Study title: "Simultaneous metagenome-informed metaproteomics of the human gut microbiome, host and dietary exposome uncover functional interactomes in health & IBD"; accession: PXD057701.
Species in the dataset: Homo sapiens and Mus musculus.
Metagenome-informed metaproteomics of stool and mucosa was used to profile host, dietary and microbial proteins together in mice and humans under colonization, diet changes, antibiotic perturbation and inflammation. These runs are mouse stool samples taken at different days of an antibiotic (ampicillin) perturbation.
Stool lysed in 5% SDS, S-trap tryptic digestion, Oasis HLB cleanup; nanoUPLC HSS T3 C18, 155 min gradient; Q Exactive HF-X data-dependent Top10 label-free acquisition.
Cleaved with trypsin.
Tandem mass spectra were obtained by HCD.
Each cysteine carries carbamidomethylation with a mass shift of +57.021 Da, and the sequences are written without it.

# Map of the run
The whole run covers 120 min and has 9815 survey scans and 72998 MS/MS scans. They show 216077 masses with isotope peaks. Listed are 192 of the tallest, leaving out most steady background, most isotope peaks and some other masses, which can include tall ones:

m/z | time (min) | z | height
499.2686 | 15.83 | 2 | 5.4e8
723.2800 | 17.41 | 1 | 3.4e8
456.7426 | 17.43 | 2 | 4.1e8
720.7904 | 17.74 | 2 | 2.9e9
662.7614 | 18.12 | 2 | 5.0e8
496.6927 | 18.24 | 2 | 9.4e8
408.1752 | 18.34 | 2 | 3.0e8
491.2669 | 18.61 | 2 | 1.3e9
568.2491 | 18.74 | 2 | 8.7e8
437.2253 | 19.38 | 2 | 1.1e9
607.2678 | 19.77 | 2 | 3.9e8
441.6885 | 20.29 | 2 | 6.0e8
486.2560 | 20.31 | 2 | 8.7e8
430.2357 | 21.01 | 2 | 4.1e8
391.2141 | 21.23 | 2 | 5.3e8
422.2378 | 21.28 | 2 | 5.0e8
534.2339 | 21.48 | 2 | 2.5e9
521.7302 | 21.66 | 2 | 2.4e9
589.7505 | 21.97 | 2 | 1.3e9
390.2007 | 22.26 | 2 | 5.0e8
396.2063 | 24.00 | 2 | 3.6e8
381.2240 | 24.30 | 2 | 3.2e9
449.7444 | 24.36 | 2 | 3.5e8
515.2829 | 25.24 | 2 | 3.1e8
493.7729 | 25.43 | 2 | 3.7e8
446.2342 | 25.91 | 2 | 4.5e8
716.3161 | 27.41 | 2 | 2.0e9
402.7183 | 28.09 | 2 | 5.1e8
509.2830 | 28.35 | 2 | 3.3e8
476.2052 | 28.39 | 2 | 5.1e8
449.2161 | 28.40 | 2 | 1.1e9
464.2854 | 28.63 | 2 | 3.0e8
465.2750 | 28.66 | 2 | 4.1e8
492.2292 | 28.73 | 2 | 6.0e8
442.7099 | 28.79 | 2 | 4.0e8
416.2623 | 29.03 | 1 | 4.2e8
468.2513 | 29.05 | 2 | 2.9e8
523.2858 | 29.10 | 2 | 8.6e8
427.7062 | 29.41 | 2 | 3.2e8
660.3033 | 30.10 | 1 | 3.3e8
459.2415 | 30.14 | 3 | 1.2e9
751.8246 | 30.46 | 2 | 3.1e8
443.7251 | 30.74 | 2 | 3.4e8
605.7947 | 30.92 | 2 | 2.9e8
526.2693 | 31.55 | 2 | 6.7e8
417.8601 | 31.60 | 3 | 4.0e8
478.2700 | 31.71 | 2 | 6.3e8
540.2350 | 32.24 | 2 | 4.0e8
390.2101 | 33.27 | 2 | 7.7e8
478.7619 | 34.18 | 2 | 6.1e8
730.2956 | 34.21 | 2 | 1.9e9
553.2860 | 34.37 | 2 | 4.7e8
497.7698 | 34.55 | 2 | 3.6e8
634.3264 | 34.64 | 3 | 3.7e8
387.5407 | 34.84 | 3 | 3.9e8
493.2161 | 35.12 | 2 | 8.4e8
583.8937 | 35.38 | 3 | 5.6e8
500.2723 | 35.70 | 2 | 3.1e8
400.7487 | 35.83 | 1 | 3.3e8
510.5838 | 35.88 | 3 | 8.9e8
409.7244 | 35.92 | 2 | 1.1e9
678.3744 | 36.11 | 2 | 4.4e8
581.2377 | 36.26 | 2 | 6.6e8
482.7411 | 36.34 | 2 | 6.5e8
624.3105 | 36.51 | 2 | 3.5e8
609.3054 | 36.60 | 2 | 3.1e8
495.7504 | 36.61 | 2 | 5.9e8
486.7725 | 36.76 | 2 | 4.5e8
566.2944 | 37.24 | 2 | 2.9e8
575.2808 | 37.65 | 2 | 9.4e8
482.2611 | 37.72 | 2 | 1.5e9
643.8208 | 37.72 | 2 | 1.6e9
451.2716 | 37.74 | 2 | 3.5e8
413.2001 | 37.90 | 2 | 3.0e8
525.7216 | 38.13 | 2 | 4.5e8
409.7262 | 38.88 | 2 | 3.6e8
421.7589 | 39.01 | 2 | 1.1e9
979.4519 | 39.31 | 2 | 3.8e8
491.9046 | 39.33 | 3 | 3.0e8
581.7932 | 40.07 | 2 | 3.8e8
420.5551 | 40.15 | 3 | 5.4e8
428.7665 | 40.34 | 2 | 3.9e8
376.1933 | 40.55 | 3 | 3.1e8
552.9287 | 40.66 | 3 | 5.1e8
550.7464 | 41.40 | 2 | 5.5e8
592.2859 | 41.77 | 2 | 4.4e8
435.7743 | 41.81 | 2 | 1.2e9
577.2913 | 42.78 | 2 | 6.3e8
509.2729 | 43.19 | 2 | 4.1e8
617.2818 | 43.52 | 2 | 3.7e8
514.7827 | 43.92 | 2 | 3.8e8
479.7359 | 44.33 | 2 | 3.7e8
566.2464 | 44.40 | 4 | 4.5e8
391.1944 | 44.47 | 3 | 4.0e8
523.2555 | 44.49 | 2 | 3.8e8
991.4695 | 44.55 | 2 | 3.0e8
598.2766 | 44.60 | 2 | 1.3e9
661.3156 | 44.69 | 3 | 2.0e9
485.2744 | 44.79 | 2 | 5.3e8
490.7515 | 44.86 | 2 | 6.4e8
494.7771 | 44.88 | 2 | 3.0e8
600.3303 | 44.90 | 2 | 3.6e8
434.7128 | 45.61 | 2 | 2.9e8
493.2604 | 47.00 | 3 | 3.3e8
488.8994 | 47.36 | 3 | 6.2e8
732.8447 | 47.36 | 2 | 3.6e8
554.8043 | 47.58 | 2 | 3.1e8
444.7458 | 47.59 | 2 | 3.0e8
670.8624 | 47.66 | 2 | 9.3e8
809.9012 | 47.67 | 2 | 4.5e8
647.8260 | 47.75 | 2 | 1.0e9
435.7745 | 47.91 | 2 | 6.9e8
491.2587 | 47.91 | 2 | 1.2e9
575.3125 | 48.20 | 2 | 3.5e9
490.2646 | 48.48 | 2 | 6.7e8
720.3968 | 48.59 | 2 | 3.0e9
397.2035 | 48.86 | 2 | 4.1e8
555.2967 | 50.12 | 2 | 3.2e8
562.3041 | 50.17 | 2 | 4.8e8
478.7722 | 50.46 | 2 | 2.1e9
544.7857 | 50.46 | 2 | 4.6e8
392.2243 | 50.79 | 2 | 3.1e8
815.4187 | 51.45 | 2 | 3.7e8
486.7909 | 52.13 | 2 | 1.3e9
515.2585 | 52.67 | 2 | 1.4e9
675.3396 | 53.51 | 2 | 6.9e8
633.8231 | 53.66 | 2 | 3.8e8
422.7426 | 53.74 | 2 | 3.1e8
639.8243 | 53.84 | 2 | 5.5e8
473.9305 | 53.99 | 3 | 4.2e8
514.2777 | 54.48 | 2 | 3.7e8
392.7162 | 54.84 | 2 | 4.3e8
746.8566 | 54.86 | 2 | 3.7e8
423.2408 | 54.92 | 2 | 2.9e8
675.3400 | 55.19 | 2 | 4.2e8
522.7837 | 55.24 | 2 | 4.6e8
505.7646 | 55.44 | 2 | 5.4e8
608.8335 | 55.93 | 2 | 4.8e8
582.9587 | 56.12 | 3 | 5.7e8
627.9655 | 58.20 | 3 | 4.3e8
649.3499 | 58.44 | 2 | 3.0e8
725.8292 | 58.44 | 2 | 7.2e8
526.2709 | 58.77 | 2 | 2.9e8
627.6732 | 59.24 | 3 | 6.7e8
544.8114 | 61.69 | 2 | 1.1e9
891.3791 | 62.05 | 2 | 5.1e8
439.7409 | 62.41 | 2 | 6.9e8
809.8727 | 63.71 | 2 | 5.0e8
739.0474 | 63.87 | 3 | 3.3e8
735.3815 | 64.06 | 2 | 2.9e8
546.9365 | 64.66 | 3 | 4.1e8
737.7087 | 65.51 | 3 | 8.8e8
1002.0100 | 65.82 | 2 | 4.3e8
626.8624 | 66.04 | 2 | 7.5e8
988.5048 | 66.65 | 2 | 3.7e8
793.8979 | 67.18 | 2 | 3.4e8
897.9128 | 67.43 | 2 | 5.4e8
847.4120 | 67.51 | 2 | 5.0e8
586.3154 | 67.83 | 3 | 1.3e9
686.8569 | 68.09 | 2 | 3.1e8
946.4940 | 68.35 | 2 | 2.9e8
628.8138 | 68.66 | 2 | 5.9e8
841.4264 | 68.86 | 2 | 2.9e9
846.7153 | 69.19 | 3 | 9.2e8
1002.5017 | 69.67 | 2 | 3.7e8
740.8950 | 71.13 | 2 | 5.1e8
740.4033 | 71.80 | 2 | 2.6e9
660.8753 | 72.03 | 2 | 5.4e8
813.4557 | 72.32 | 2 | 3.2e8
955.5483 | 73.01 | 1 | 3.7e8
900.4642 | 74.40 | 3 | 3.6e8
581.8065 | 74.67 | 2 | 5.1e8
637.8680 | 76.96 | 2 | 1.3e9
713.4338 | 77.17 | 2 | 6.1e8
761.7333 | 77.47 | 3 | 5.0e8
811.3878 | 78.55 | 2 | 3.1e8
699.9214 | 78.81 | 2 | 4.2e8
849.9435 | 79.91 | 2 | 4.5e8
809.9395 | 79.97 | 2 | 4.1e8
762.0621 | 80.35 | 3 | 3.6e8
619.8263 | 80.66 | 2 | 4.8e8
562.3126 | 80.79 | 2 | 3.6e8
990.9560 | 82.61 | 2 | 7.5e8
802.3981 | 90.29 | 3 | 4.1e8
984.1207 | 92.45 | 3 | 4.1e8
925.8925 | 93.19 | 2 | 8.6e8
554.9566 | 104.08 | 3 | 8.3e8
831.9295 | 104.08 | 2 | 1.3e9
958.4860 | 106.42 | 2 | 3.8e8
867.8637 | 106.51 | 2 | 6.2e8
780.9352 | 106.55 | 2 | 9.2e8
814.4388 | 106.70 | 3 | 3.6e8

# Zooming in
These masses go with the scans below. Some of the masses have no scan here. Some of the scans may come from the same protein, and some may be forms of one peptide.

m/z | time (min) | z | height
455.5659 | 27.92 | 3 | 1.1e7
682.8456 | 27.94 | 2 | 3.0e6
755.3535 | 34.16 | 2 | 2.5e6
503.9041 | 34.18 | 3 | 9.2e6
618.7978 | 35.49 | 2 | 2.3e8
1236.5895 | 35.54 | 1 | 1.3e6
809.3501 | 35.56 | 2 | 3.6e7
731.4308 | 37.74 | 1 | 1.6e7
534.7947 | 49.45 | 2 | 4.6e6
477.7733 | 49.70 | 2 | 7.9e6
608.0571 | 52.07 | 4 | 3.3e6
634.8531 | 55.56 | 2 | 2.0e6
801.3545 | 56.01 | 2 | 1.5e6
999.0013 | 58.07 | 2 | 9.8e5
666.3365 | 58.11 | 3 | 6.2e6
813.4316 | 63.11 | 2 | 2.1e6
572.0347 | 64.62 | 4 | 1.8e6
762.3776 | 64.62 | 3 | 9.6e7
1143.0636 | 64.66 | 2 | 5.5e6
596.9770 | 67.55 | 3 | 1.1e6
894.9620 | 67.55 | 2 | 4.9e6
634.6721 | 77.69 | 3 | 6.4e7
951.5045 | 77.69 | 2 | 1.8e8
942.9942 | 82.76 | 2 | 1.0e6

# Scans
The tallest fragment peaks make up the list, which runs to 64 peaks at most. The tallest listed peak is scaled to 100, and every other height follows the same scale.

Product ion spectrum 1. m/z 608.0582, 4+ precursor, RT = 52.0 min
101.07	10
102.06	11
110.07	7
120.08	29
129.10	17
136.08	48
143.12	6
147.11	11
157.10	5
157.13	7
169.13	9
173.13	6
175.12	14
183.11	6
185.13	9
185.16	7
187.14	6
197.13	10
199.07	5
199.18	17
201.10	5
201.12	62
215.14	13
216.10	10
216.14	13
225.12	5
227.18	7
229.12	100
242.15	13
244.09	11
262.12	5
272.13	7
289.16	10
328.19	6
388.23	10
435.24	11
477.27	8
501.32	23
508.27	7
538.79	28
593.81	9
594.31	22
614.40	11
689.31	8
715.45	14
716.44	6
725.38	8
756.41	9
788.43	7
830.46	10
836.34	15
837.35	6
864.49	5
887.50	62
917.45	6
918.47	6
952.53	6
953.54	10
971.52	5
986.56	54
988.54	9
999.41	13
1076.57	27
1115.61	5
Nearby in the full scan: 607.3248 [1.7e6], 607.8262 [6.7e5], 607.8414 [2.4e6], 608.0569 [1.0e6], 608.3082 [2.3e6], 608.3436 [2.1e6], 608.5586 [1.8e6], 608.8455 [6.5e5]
Fragment matches: 136.08 imm. Y, 538.79 y9++, 1076.57 y9, 594.31 y10-NH3++, 836.34 b8, 175.12 y1, 999.41 b9, 102.06 imm. E, 244.09 int(GGE), 435.24 y3, 101.07 imm. Q, 593.81 y10-H2O++, 689.31 b7, 788.43 y13-H2O++, 272.13 b6-NH3++, 864.49 y7
Possible sequences:
1. KGGETSEM[Oxidation]YLIQPDTSIKPYR - high, 90%
From: Fibrinogen beta chain (Fgb, Q8K0E8, Mus musculus)

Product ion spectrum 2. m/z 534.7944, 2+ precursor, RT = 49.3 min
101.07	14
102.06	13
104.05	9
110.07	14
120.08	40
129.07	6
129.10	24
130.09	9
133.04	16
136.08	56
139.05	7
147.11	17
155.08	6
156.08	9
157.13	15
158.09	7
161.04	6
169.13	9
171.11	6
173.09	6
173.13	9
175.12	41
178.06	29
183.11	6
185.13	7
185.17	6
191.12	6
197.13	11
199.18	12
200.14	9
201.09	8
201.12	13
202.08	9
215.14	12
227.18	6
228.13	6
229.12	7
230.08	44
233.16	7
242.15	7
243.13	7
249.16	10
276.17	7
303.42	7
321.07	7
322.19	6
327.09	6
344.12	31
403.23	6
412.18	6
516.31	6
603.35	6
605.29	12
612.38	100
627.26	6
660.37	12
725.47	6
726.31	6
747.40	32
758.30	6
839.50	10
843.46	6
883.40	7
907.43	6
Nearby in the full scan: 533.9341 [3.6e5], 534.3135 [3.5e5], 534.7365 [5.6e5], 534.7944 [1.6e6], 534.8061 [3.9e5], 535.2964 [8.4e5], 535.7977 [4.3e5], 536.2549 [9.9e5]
Fragment matches: 612.38 y5, 230.08 b2, 175.12 y1, 344.12 b3, 839.50 y7, 202.08 a2, 158.09 y1-NH3, 725.47 y6, 327.09 b3-NH3
Possible sequences:
1. NDNIPLNLR - high, 95%
From: Fibrinogen beta chain (Fgb, Q8K0E8, Mus musculus)

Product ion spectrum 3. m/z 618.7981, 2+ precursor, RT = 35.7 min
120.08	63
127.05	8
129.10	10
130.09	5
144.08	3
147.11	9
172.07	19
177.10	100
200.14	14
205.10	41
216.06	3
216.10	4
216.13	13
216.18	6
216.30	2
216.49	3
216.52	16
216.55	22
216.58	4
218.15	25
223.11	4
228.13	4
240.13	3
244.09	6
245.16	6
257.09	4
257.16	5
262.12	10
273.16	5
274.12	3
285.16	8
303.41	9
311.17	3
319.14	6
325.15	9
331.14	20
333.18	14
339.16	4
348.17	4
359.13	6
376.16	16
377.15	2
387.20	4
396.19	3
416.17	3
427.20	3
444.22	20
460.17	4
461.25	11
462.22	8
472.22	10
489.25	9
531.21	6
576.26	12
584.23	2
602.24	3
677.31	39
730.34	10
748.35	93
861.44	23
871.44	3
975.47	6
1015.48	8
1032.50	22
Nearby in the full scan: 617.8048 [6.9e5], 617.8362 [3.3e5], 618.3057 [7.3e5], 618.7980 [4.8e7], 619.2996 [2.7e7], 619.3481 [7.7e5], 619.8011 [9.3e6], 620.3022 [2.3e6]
Fragment matches: 177.10 a2, 748.35 y7, 120.08 imm. F, 205.10 b2, 677.31 y6, 218.15 y2, 861.44 y8, 1032.50 y10, 172.07 int(GN), 376.16 b4, 200.14 y2-H2O, 333.18 y3, 576.26 y5, 262.12 b3, 730.34 y7-H2O, 472.22 b5-NH3, 129.10 y1-H2O, 489.25 b5, 147.11 y1, 1015.48 y10-NH3, 285.16 int(GNI), 462.22 y4, 975.47 y9, 319.14 int(FGN), 244.09 int(NE), 130.09 y1-NH3, 216.10 int(TN), 228.13 int(NI), 460.17 int(TNED), 348.17 a4, 144.08 int(GN-CO)
Possible sequences:
1. GFGNIATNEDAK - very high, 99%
From: Fibrinogen beta chain (Fgb, Q8K0E8, Mus musculus)

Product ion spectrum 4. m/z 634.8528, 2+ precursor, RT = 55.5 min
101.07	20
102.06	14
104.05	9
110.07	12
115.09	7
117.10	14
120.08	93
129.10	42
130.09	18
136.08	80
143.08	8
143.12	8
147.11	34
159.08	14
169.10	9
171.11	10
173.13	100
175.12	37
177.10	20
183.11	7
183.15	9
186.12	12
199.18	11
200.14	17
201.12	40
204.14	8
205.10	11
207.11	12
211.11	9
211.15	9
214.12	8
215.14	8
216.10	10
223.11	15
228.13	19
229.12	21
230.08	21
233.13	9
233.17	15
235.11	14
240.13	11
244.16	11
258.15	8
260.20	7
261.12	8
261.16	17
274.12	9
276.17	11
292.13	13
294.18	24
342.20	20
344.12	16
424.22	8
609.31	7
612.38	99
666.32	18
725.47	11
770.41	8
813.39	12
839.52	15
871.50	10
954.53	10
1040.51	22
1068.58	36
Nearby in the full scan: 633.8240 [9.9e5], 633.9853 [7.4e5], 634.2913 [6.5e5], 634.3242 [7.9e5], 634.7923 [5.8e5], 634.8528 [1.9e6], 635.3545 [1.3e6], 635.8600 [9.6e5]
Relative to scan 2, this peptide measures about 200.12 Da heavier. Recurring here: that scan's y1, y5, y6 and y7.
Fragment matches: 173.13 a2, 612.38 y5, 201.12 b2, 175.12 y1, 1068.58 y9, 344.12 int(NDN), 839.52 y7, 725.47 y6, 954.53 y8, 183.11 b2-H2O
Possible sequences:
1. TVNDNIPLNLR - very high, 99%
From: Fibrinogen beta chain (Fgb, Q8K0E8, Mus musculus)

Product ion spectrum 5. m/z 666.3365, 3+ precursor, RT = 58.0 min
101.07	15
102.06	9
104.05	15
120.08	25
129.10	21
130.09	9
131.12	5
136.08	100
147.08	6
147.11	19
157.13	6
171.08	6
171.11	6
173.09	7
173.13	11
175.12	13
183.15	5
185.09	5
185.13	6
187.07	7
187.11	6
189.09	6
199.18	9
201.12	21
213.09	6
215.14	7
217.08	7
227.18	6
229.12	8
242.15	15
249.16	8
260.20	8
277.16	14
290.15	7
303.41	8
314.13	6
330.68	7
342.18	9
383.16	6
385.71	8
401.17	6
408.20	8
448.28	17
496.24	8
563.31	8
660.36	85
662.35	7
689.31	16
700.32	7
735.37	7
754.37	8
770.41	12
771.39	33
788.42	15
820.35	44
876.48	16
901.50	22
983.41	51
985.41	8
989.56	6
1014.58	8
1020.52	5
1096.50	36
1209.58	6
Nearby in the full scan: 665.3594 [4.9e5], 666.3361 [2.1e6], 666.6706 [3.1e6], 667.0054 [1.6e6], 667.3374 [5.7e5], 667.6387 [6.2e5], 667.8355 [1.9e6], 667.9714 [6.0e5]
Fragment matches: 136.08 imm. Y, 660.36 y6, 983.41 b9, 820.35 b8, 1096.50 b10, 771.39 y7-NH3, 901.50 y8, 201.12 int(SI), 129.10 y1-H2O, 147.11 y1, 448.28 y4, 689.31 b7, 788.42 y7, 101.07 imm. Q, 104.05 imm. M, 242.15 int(IQ), 277.16 int(YL), 770.41 y7-H2O, 173.13 int(SI-CO), 102.06 imm. E, 130.09 y1-NH3, 199.18 int(LI-CO), 385.71 y7-H2O++, 408.20 int(MYL), 249.16 int(YL-CO), 563.31 y5, 1014.58 y9, 260.20 y2, 754.37 y13-NH3++, 330.68 y6++, 187.07 int(GE), 217.08 int(SE), 171.08 int(TS-H2O), 314.13 int(PDT), 189.09 int(TS), 1209.58 b11, 227.18 int(LI), 401.17 int(PDTS), 213.09 int(PD), 185.09 int(PD-CO)
Possible sequences:
1. KGGETSEMYLIQPDTSIK - very high, 99%
From: Fibrinogen beta chain (Fgb, Q8K0E8, Mus musculus)

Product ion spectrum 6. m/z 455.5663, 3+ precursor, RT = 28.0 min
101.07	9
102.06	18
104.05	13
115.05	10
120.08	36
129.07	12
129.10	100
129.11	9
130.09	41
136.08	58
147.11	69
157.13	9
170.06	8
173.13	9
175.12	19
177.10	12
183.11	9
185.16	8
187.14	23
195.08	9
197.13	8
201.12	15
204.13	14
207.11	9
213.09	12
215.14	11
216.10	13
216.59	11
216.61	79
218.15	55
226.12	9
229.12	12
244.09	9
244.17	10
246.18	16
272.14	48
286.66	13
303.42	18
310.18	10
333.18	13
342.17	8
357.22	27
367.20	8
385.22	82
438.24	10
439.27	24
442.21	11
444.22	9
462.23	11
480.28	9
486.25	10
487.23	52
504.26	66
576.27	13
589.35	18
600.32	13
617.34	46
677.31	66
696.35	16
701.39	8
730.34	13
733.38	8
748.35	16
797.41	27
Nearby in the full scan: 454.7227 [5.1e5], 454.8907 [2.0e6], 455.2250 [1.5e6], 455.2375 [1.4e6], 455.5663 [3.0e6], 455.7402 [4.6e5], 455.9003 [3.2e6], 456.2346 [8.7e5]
Compared with scan 3, the neutral mass is about 128.10 Da heavier. Recurring here: that scan's y1, y2, y3, y4, y5, y6 and y7. Shifted by that mass: that scan's b4 to 504.26 (b5 here), b5 to 617.34 (b6 here).
Fragment matches: 129.10 y1-H2O, 147.11 y1, 677.31 y6, 504.26 b5, 218.15 y2, 487.23 b5-NH3, 617.34 b6, 130.09 y1-NH3, 120.08 imm. F, 102.06 imm. E, 589.35 a6, 748.35 y7, 201.12 y2-NH3, 576.27 y5, 600.32 b6-NH3, 730.34 y7-H2O, 333.18 y3, 462.23 y4, 486.25 b5-H2O, 444.22 y4-H2O
Possible sequences:
1. KGFGNIATNEDAK - very high, 99%
From: Fibrinogen beta chain (Fgb, Q8K0E8, Mus musculus)

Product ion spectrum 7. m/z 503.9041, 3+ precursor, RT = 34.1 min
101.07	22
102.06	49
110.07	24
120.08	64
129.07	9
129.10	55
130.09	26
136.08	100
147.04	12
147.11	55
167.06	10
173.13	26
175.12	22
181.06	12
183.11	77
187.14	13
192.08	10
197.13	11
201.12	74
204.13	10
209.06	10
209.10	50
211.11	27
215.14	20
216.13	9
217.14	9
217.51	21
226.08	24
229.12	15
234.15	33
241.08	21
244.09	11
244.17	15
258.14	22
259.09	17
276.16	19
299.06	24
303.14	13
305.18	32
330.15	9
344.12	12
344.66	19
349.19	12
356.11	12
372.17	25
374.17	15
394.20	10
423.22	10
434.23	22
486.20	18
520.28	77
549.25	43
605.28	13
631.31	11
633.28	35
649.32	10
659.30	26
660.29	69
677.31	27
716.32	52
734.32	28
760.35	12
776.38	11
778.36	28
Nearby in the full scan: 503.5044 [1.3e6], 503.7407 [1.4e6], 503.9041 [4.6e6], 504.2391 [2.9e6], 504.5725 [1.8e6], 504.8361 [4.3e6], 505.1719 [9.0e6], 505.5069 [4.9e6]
Fragment matches: 136.08 imm. Y, 183.11 int(TV-H2O), 201.12 int(TV), 660.29 y6-NH3, 120.08 imm. F, 129.10 y1-H2O, 147.11 y1, 716.32 b7-H2O, 209.10 b2, 102.06 imm. E, 549.25 y5, 633.28 b6, 234.15 y2, 305.18 y3, 734.32 b7, 677.31 y6, 659.30 y6-H2O, 173.13 int(TV-CO), 130.09 y1-NH3, 372.17 b3, 110.07 imm. H, 434.23 y4, 101.07 imm. Q, 605.28 a6, 244.09 int(QN[Deamidated]), 776.38 y7, 330.15 y6-H2O++, 216.13 y2-H2O
Possible sequences:
1. AHYGGFTVQN[Deamidated]EASK - very high, 99%
From: Fibrinogen beta chain (Fgb, Q8K0E8, Mus musculus)

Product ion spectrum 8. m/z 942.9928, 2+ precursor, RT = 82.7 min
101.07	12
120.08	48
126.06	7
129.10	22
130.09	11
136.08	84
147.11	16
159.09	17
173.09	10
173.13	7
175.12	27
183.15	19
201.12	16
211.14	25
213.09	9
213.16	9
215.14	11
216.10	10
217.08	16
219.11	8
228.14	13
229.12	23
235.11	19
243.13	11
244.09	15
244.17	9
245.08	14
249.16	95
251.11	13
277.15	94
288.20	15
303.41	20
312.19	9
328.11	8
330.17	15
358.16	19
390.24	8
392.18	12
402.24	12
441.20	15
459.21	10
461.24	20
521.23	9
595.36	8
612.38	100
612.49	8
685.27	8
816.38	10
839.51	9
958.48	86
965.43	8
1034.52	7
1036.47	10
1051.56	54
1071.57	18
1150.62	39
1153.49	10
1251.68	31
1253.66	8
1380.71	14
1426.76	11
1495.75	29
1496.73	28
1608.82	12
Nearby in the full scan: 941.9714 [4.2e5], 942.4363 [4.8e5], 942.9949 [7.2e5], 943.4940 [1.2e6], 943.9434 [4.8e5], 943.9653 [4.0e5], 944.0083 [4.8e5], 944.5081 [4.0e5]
Compared with scan 4, the neutral mass is about 616.28 Da heavier. The peaks in common include that scan's y1, y5 and y7.
Fragment matches: 612.38 y5, 249.16 a2, 277.15 b2, 136.08 imm. Y, 1051.56 y9, 1150.62 y10, 1251.68 y11, 1495.75 y13, 175.12 y1, 211.14 int(IP), 229.12 int(ID), 358.16 int(IDE), 183.15 int(IP-CO), 201.12 int(TV), 217.08 int(DE-CO), 288.20 y2, 1380.71 y12, 245.08 int(DE), 228.14 int(NI), 1608.82 y14, 402.24 y3, 392.18 int(YID), 459.21 int(IDET), 839.51 y7, 521.23 int(YIDE), 390.24 b3, 595.36 y5-NH3, 1034.52 y9-NH3, 173.13 int(TV-CO)
Possible sequences:
1. LYIDETVN[Ammonia-loss]DNIPLNLR - moderate, 70%
2. something else - very low, 30%
From: Fibrinogen beta chain (Fgb, Q8K0E8, Mus musculus), if the peptide is right

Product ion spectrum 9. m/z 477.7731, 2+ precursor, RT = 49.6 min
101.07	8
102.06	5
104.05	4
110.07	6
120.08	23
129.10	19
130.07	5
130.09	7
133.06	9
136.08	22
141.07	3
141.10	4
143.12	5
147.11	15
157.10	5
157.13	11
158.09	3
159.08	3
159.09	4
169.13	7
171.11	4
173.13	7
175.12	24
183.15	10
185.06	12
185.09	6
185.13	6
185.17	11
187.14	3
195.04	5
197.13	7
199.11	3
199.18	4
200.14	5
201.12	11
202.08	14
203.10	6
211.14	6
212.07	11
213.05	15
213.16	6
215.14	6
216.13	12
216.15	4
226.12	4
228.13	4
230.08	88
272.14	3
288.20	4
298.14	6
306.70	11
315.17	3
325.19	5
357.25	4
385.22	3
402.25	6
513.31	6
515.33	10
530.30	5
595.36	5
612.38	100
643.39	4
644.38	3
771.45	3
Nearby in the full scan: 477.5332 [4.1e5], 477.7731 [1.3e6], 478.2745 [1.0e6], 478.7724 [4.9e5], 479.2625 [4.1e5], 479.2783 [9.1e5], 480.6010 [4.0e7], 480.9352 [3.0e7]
Against scan 2, the neutral mass is about 114.04 Da lighter. Shared peaks include scan 2's y1 and y5. Moved by the same mass: scan 2's b3 to 230.08 (b2 here).
Fragment matches: 612.38 y5, 230.08 b2, 175.12 y1, 213.05 b2-NH3, 202.08 a2, 212.07 b2-H2O, 306.70 y5++, 183.15 int(IP-CO), 515.33 y4, 211.14 int(IP), 402.25 y3, 200.14 int(NI-CO), 595.36 y5-NH3, 325.19 int(NIP), 288.20 y2, 228.13 int(NI), 315.17 a3, 158.09 y1-NH3, 385.22 y3-NH3
Possible sequences:
1. DNIPLNLR - very high, 99%
From: Fibrinogen beta chain (Fgb, Q8K0E8, Mus musculus)

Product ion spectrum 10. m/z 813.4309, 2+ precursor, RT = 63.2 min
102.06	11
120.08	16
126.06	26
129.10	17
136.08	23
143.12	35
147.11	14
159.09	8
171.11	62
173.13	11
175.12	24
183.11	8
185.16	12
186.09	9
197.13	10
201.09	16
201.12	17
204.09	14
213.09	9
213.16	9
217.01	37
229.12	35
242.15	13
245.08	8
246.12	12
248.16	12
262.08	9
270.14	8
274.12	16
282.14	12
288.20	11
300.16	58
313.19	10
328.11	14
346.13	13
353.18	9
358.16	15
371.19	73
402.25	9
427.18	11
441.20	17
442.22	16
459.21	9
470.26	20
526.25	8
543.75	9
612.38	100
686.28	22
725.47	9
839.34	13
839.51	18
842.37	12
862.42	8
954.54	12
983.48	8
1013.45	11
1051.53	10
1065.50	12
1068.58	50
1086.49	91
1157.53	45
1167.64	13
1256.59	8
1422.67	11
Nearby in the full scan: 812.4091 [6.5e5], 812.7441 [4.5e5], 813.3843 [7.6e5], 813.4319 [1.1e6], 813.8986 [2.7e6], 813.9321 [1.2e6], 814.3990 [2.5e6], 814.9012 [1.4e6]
Against scan 4, this peptide measures about 357.16 Da heavier. The peaks in common include that scan's y1, y5, y6, y7, y8 and y9.
Fragment matches: 612.38 y5, 1068.58 y9, 229.12 b2, 175.12 y1, 839.51 y7, 201.12 a2, 441.20 b4-H2O, 358.16 b3, 328.11 int(DET-H2O), 346.13 int(DET), 1167.64 y10, 954.54 y8, 102.06 imm. E, 288.20 y2, 402.25 y3, 725.47 y6, 459.21 b4
Possible sequences:
1. IDETVNDNIPLNLR - very high, 99%
From: Fibrinogen beta chain (Fgb, Q8K0E8, Mus musculus)

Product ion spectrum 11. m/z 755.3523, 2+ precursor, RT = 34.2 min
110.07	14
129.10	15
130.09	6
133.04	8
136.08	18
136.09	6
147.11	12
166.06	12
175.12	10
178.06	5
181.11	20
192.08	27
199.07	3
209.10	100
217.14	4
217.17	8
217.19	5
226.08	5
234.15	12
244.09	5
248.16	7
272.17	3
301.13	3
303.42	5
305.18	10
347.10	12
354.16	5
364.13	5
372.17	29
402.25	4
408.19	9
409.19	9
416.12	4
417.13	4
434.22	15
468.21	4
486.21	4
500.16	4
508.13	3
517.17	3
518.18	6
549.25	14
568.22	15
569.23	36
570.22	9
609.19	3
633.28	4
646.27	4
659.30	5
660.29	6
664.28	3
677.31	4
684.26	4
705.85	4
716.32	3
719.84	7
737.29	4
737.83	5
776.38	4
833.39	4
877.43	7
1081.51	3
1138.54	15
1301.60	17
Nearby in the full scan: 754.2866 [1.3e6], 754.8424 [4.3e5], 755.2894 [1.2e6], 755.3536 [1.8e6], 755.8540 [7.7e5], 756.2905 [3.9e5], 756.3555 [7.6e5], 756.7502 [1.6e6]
The same neutral mass as scan 7, at another charge and at about the same time. Recurring here: that scan's b6, y1, y2, y3, y4, y5, y6 and y7.
Fragment matches: 209.10 b2, 372.17 b3, 181.11 a2, 136.08 imm. Y, 1301.60 y12, 434.22 y4, 129.10 y1-H2O, 1138.54 y11, 110.07 imm. H, 549.25 y5, 234.15 y2, 147.11 y1, 305.18 y3, 408.19 b8-H2O++, 877.43 y8, 719.84 y13++, 130.09 y1-NH3, 660.29 y6-NH3, 354.16 b3-H2O, 244.09 int(QN[Deamidated]), 659.30 y6-H2O, 677.31 y6, 633.28 b6, 776.38 y7, 833.39 b8, 486.21 b5, 301.13 int(HY), 1081.51 y10, 716.32 b7-H2O
Possible sequences:
1. AHYGGFTVQN[Deamidated]EASK - very high, 99%
From: Fibrinogen beta chain (Fgb, Q8K0E8, Mus musculus)

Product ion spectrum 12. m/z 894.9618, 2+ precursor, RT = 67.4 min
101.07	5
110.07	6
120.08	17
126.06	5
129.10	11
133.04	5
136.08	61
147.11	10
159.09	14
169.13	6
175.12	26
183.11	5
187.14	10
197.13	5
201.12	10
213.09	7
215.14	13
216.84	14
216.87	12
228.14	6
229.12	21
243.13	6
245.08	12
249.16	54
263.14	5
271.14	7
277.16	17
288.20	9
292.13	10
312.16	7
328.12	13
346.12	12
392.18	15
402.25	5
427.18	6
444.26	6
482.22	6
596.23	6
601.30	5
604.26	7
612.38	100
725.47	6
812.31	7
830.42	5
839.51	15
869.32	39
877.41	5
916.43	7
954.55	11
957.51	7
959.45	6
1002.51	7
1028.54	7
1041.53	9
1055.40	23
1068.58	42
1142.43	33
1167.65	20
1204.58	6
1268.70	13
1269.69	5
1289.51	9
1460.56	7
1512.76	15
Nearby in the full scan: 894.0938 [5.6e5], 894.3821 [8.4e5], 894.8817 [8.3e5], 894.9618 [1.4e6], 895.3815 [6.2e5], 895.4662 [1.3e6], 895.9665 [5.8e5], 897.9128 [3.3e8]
Relative to scan 10, the neutral mass is about 163.06 Da heavier. Shared peaks include scan 10's y2, y3, y5, y6, y7, y8, y9 and y10. Moved by the same mass: scan 10's b2 to 392.18 (b3 here).
Fragment matches: 612.38 y5, 136.08 imm. Y, 249.16 a2, 1068.58 y9, 175.12 y1, 229.12 int(ID), 1167.65 y10, 277.16 b2, 839.51 y7, 1512.76 y13, 392.18 b3, 1268.70 y11, 328.12 int(DET-H2O), 346.12 int(DET), 245.08 int(DE), 954.55 y8, 201.12 int(TV), 288.20 y2, 604.26 b5-H2O, 725.47 y6, 228.14 int(NI), 183.11 int(TV-H2O), 402.25 y3
Possible sequences:
1. YIDETVNDNIPLNLR - very high, 99%
From: Fibrinogen beta chain (Fgb, Q8K0E8, Mus musculus)

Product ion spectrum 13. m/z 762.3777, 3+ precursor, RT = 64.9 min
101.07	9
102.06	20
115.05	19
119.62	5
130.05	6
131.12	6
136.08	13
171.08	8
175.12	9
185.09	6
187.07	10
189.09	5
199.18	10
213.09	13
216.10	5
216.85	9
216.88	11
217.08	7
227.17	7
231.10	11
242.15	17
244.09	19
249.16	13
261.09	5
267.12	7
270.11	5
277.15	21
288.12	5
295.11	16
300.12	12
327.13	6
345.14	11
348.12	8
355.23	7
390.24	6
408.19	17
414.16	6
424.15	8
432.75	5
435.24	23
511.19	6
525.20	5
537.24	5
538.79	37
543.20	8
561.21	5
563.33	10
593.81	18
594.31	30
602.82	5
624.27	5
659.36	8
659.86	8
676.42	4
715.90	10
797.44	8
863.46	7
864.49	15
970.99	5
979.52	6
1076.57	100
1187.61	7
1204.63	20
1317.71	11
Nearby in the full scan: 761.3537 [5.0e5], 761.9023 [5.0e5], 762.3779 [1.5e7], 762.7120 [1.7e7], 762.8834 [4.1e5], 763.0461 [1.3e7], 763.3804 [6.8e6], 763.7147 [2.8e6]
Compared with scan 1, this peptide measures about 144.09 Da lighter. Shared peaks include scan 1's y1, y3, y7, y9 and y9++.
Fragment matches: 1076.57 y9, 538.79 y9++, 594.31 y10-NH3++, 435.24 y3, 277.15 int(YL), 1204.63 y10, 102.06 imm. E, 115.05 b2, 244.09 b3, 593.81 y10-H2O++, 242.15 int(IQ), 408.19 int(MYL), 295.11 int(MY), 864.49 y7, 213.09 int(PD), 249.16 int(YL-CO), 136.08 imm. Y, 345.14 b4, 1317.71 y11, 231.10 int(ET), 563.33 y4, 715.90 y12++, 199.18 int(LI-CO), 187.07 int(GE), 101.07 imm. Q, 175.12 y1, 543.20 b6-H2O, 659.86 y11++ iso1, 424.15 int(EMY), 659.36 y11++, 171.08 int(TS-H2O), 348.12 int(SEM), 797.44 y13++, 267.12 int(MY-CO), 1187.61 y10-NH3, 355.23 int(LIQ), 227.17 int(LI), 217.08 int(SE), 327.13 b4-H2O, 511.19 int(SEMY), 414.16 b5-H2O, 979.52 y8, 390.24 int(YLI), 185.09 int(PD-CO), 189.09 int(TS), 261.09 int(EM), 970.99 y16++, 216.10 a3, 602.82 y10++, 537.24 int(EMYL), 432.75 y7++, 288.12 int(GET), 270.11 int(GET-H2O), 561.21 b6, 676.42 y5
Possible sequences:
1. GGETSEMYLIQPDTSIKPYR - very high, 99%
From: Fibrinogen beta chain (Fgb, Q8K0E8, Mus musculus)

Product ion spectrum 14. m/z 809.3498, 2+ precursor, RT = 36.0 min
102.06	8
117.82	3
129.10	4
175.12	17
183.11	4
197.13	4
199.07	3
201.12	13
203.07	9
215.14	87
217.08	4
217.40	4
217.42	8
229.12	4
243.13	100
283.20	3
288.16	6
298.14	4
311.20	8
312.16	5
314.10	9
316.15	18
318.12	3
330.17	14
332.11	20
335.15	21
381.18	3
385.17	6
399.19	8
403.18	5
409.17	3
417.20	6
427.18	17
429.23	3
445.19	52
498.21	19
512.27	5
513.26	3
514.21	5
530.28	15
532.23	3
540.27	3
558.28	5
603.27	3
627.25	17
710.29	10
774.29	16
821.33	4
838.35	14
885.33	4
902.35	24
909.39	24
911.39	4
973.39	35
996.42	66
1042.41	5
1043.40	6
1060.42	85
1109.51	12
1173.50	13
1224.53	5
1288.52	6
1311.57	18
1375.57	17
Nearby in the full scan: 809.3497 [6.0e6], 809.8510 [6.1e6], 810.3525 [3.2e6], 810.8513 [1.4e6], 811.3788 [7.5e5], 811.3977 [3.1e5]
Fragment matches: 243.13 b2, 215.14 a2, 1060.42 y8, 996.42 y8-CH4SO, 445.19 b4, 973.39 y7, 909.39 y7-CH4SO, 902.35 y6, 335.15 y2, 332.11 int(ESD), 498.21 y3, 316.15 int(SDI), 1311.57 y11-CH4SO, 427.18 b4-H2O, 175.12 y1, 1375.57 y11, 627.25 y4, 774.29 y5, 530.28 a5, 330.17 b3, 838.35 y6-CH4SO, 201.12 int(IS), 1173.50 y9, 1109.51 y9-CH4SO, 710.29 y5-CH4SO, 203.07 int(SD), 314.10 int(ESD-H2O), 102.06 imm. E, 1288.52 y10, 417.20 a4, 1043.40 y8-H2O iso1, 312.16 b3-H2O, 1224.53 y10-CH4SO, 403.18 int(SDIS), 1042.41 y8-H2O, 558.28 b5, 183.11 int(IS-H2O), 229.12 int(DI), 217.08 int(ES), 298.14 int(SDI-H2O), 318.12 y2-NH3, 199.07 int(ES-H2O), 540.27 b5-H2O
Possible sequences:
1. LESDISAQM[Oxidation]EYCR - very high, 99%
From: Fibrinogen beta chain (Fgb, Q8K0E8, Mus musculus)

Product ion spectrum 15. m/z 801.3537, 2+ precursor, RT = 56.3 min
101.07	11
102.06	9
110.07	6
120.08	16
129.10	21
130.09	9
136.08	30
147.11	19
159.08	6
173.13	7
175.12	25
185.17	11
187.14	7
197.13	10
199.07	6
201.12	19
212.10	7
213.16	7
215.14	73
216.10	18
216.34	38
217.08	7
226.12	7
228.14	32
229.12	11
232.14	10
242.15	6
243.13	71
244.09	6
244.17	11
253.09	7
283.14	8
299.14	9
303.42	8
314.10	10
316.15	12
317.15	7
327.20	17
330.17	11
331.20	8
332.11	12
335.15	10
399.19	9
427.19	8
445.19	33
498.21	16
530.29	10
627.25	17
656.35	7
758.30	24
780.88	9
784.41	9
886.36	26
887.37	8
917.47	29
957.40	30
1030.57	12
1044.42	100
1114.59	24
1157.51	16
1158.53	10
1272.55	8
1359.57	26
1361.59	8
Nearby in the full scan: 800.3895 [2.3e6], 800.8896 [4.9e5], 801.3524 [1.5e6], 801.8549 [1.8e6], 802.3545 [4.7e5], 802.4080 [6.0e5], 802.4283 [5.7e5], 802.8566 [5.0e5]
Compared with scan 14, this peptide measures about 15.99 Da lighter. The peaks in common include that scan's b2, b3, b4, y1, y2, y3 and y4. Moved by the same mass: scan 14's y5 to 758.30, y6 to 886.36, y7 to 957.40, y8 to 1044.42, y9 to 1157.51.
Fragment matches: 1044.42 y8, 215.14 a2, 243.13 b2, 445.19 b4, 957.40 y7, 136.08 imm. Y, 1359.57 y11, 886.36 y6, 175.12 y1, 758.30 y5, 201.12 int(IS), 627.25 y4, 1157.51 y9, 498.21 y3, 332.11 int(ESD), 316.15 int(SDI), 330.17 b3, 101.07 imm. Q, 229.12 int(DI), 335.15 y2, 314.10 int(ESD-H2O), 102.06 imm. E, 427.19 b4-H2O, 1272.55 y10, 173.13 int(IS-CO), 217.08 int(ES), 159.08 int(SA), 199.07 int(ES-H2O)
Possible sequences:
1. LESDISAQMEYCR - very high, 99%
From: Fibrinogen beta chain (Fgb, Q8K0E8, Mus musculus)

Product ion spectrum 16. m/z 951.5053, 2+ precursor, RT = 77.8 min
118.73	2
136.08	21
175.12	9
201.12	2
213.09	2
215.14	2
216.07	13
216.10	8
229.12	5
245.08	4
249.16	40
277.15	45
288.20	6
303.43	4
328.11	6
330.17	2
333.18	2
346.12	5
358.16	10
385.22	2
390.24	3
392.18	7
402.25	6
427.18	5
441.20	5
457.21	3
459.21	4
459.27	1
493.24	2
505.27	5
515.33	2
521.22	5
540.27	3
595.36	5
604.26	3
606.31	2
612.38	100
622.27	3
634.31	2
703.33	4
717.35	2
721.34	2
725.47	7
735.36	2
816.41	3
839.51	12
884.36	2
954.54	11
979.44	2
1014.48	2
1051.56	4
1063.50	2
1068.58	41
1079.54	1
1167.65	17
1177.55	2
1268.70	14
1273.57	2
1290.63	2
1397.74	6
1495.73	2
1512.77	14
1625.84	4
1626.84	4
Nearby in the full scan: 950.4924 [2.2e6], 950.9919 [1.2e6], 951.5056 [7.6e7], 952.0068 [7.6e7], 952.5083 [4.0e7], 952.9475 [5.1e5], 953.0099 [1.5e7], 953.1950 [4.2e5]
Compared with scan 12, this peptide measures about 113.09 Da heavier. The peaks in common include scan 12's y5, y6, y7, y8, y9, y10, y11 and y13. Shifted by that mass: that scan's b2 to 390.24 (b3 here), b3 to 505.27 (b4 here).
Fragment matches: 612.38 y5, 277.15 b2, 1068.58 y9, 249.16 a2, 136.08 imm. Y, 1167.65 y10, 1512.77 y13, 1268.70 y11, 839.51 y7, 954.54 y8, 358.16 int(IDE), 175.12 y1, 725.47 y6, 392.18 int(YID), 1397.74 y12, 288.20 y2, 328.11 int(DET-H2O), 402.25 y3, 521.22 int(YIDE), 595.36 y5-NH3, 229.12 int(ID), 346.12 int(DET), 505.27 b4, 1626.84 y14 iso1, 245.08 int(DE), 459.21 int(IDET), 1625.84 y14, 1051.56 y9-NH3, 390.24 b3, 816.41 b7-H2O, 457.21 int(NDNI), 717.35 b6-H2O, 1495.73 y13-NH3, 330.17 int(ETV), 385.22 y3-NH3, 634.31 b5, 735.36 b6, 1177.55 b10, 515.33 y4, 201.12 int(TV), 1290.63 b11, 1063.50 b9, 606.31 a5
Possible sequences:
1. LYIDETVNDNIPLNLR - very high, 99%
From: Fibrinogen beta chain (Fgb, Q8K0E8, Mus musculus)

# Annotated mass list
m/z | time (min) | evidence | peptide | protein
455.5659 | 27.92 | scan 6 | KGFGNIATNEDAK | Fgb
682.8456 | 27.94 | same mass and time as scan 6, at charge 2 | KGFGNIATNEDAK | Fgb
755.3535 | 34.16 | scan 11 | AHYGGFTVQN[Deamidated]EASK | Fgb
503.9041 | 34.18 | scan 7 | AHYGGFTVQN[Deamidated]EASK | Fgb
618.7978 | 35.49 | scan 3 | GFGNIATNEDAK | Fgb
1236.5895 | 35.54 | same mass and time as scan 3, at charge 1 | GFGNIATNEDAK | Fgb
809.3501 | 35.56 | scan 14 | LESDISAQM[Oxidation]EYCR | Fgb
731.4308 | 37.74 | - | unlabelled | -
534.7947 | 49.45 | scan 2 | NDNIPLNLR | Fgb
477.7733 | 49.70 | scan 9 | DNIPLNLR | Fgb
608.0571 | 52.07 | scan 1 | KGGETSEM[Oxidation]YLIQPDTSIKPYR | Fgb
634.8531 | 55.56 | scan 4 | TVNDNIPLNLR | Fgb
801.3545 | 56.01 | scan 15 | LESDISAQMEYCR | Fgb
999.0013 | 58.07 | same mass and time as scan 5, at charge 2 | KGGETSEMYLIQPDTSIK | Fgb
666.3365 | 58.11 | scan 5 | KGGETSEMYLIQPDTSIK | Fgb
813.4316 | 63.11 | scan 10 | IDETVNDNIPLNLR | Fgb
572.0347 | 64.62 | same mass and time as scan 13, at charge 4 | GGETSEMYLIQPDTSIKPYR | Fgb
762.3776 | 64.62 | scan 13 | GGETSEMYLIQPDTSIKPYR | Fgb
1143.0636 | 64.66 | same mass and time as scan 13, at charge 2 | GGETSEMYLIQPDTSIKPYR | Fgb
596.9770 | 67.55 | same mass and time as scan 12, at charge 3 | YIDETVNDNIPLNLR | Fgb
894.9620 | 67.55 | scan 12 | YIDETVNDNIPLNLR | Fgb
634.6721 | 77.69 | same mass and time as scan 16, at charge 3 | LYIDETVNDNIPLNLR | Fgb
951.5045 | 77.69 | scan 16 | LYIDETVNDNIPLNLR | Fgb
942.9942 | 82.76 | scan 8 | LYIDETVN[Ammonia-loss]DNIPLNLR (uncertain) | Fgb, if the peptide is right

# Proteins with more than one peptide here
- Scans 1, 2, 3, 4, 5, 6, 7, 9, 10, 11, 12, 13, 14, 15 and 16: 13 peptides of Fibrinogen beta chain (Fgb, Q8K0E8, Mus musculus). These scans cover residues 171-186, 202-214, 237-257, 291-303 and 344-357 of its 481 residues. Scan 8 may belong here too.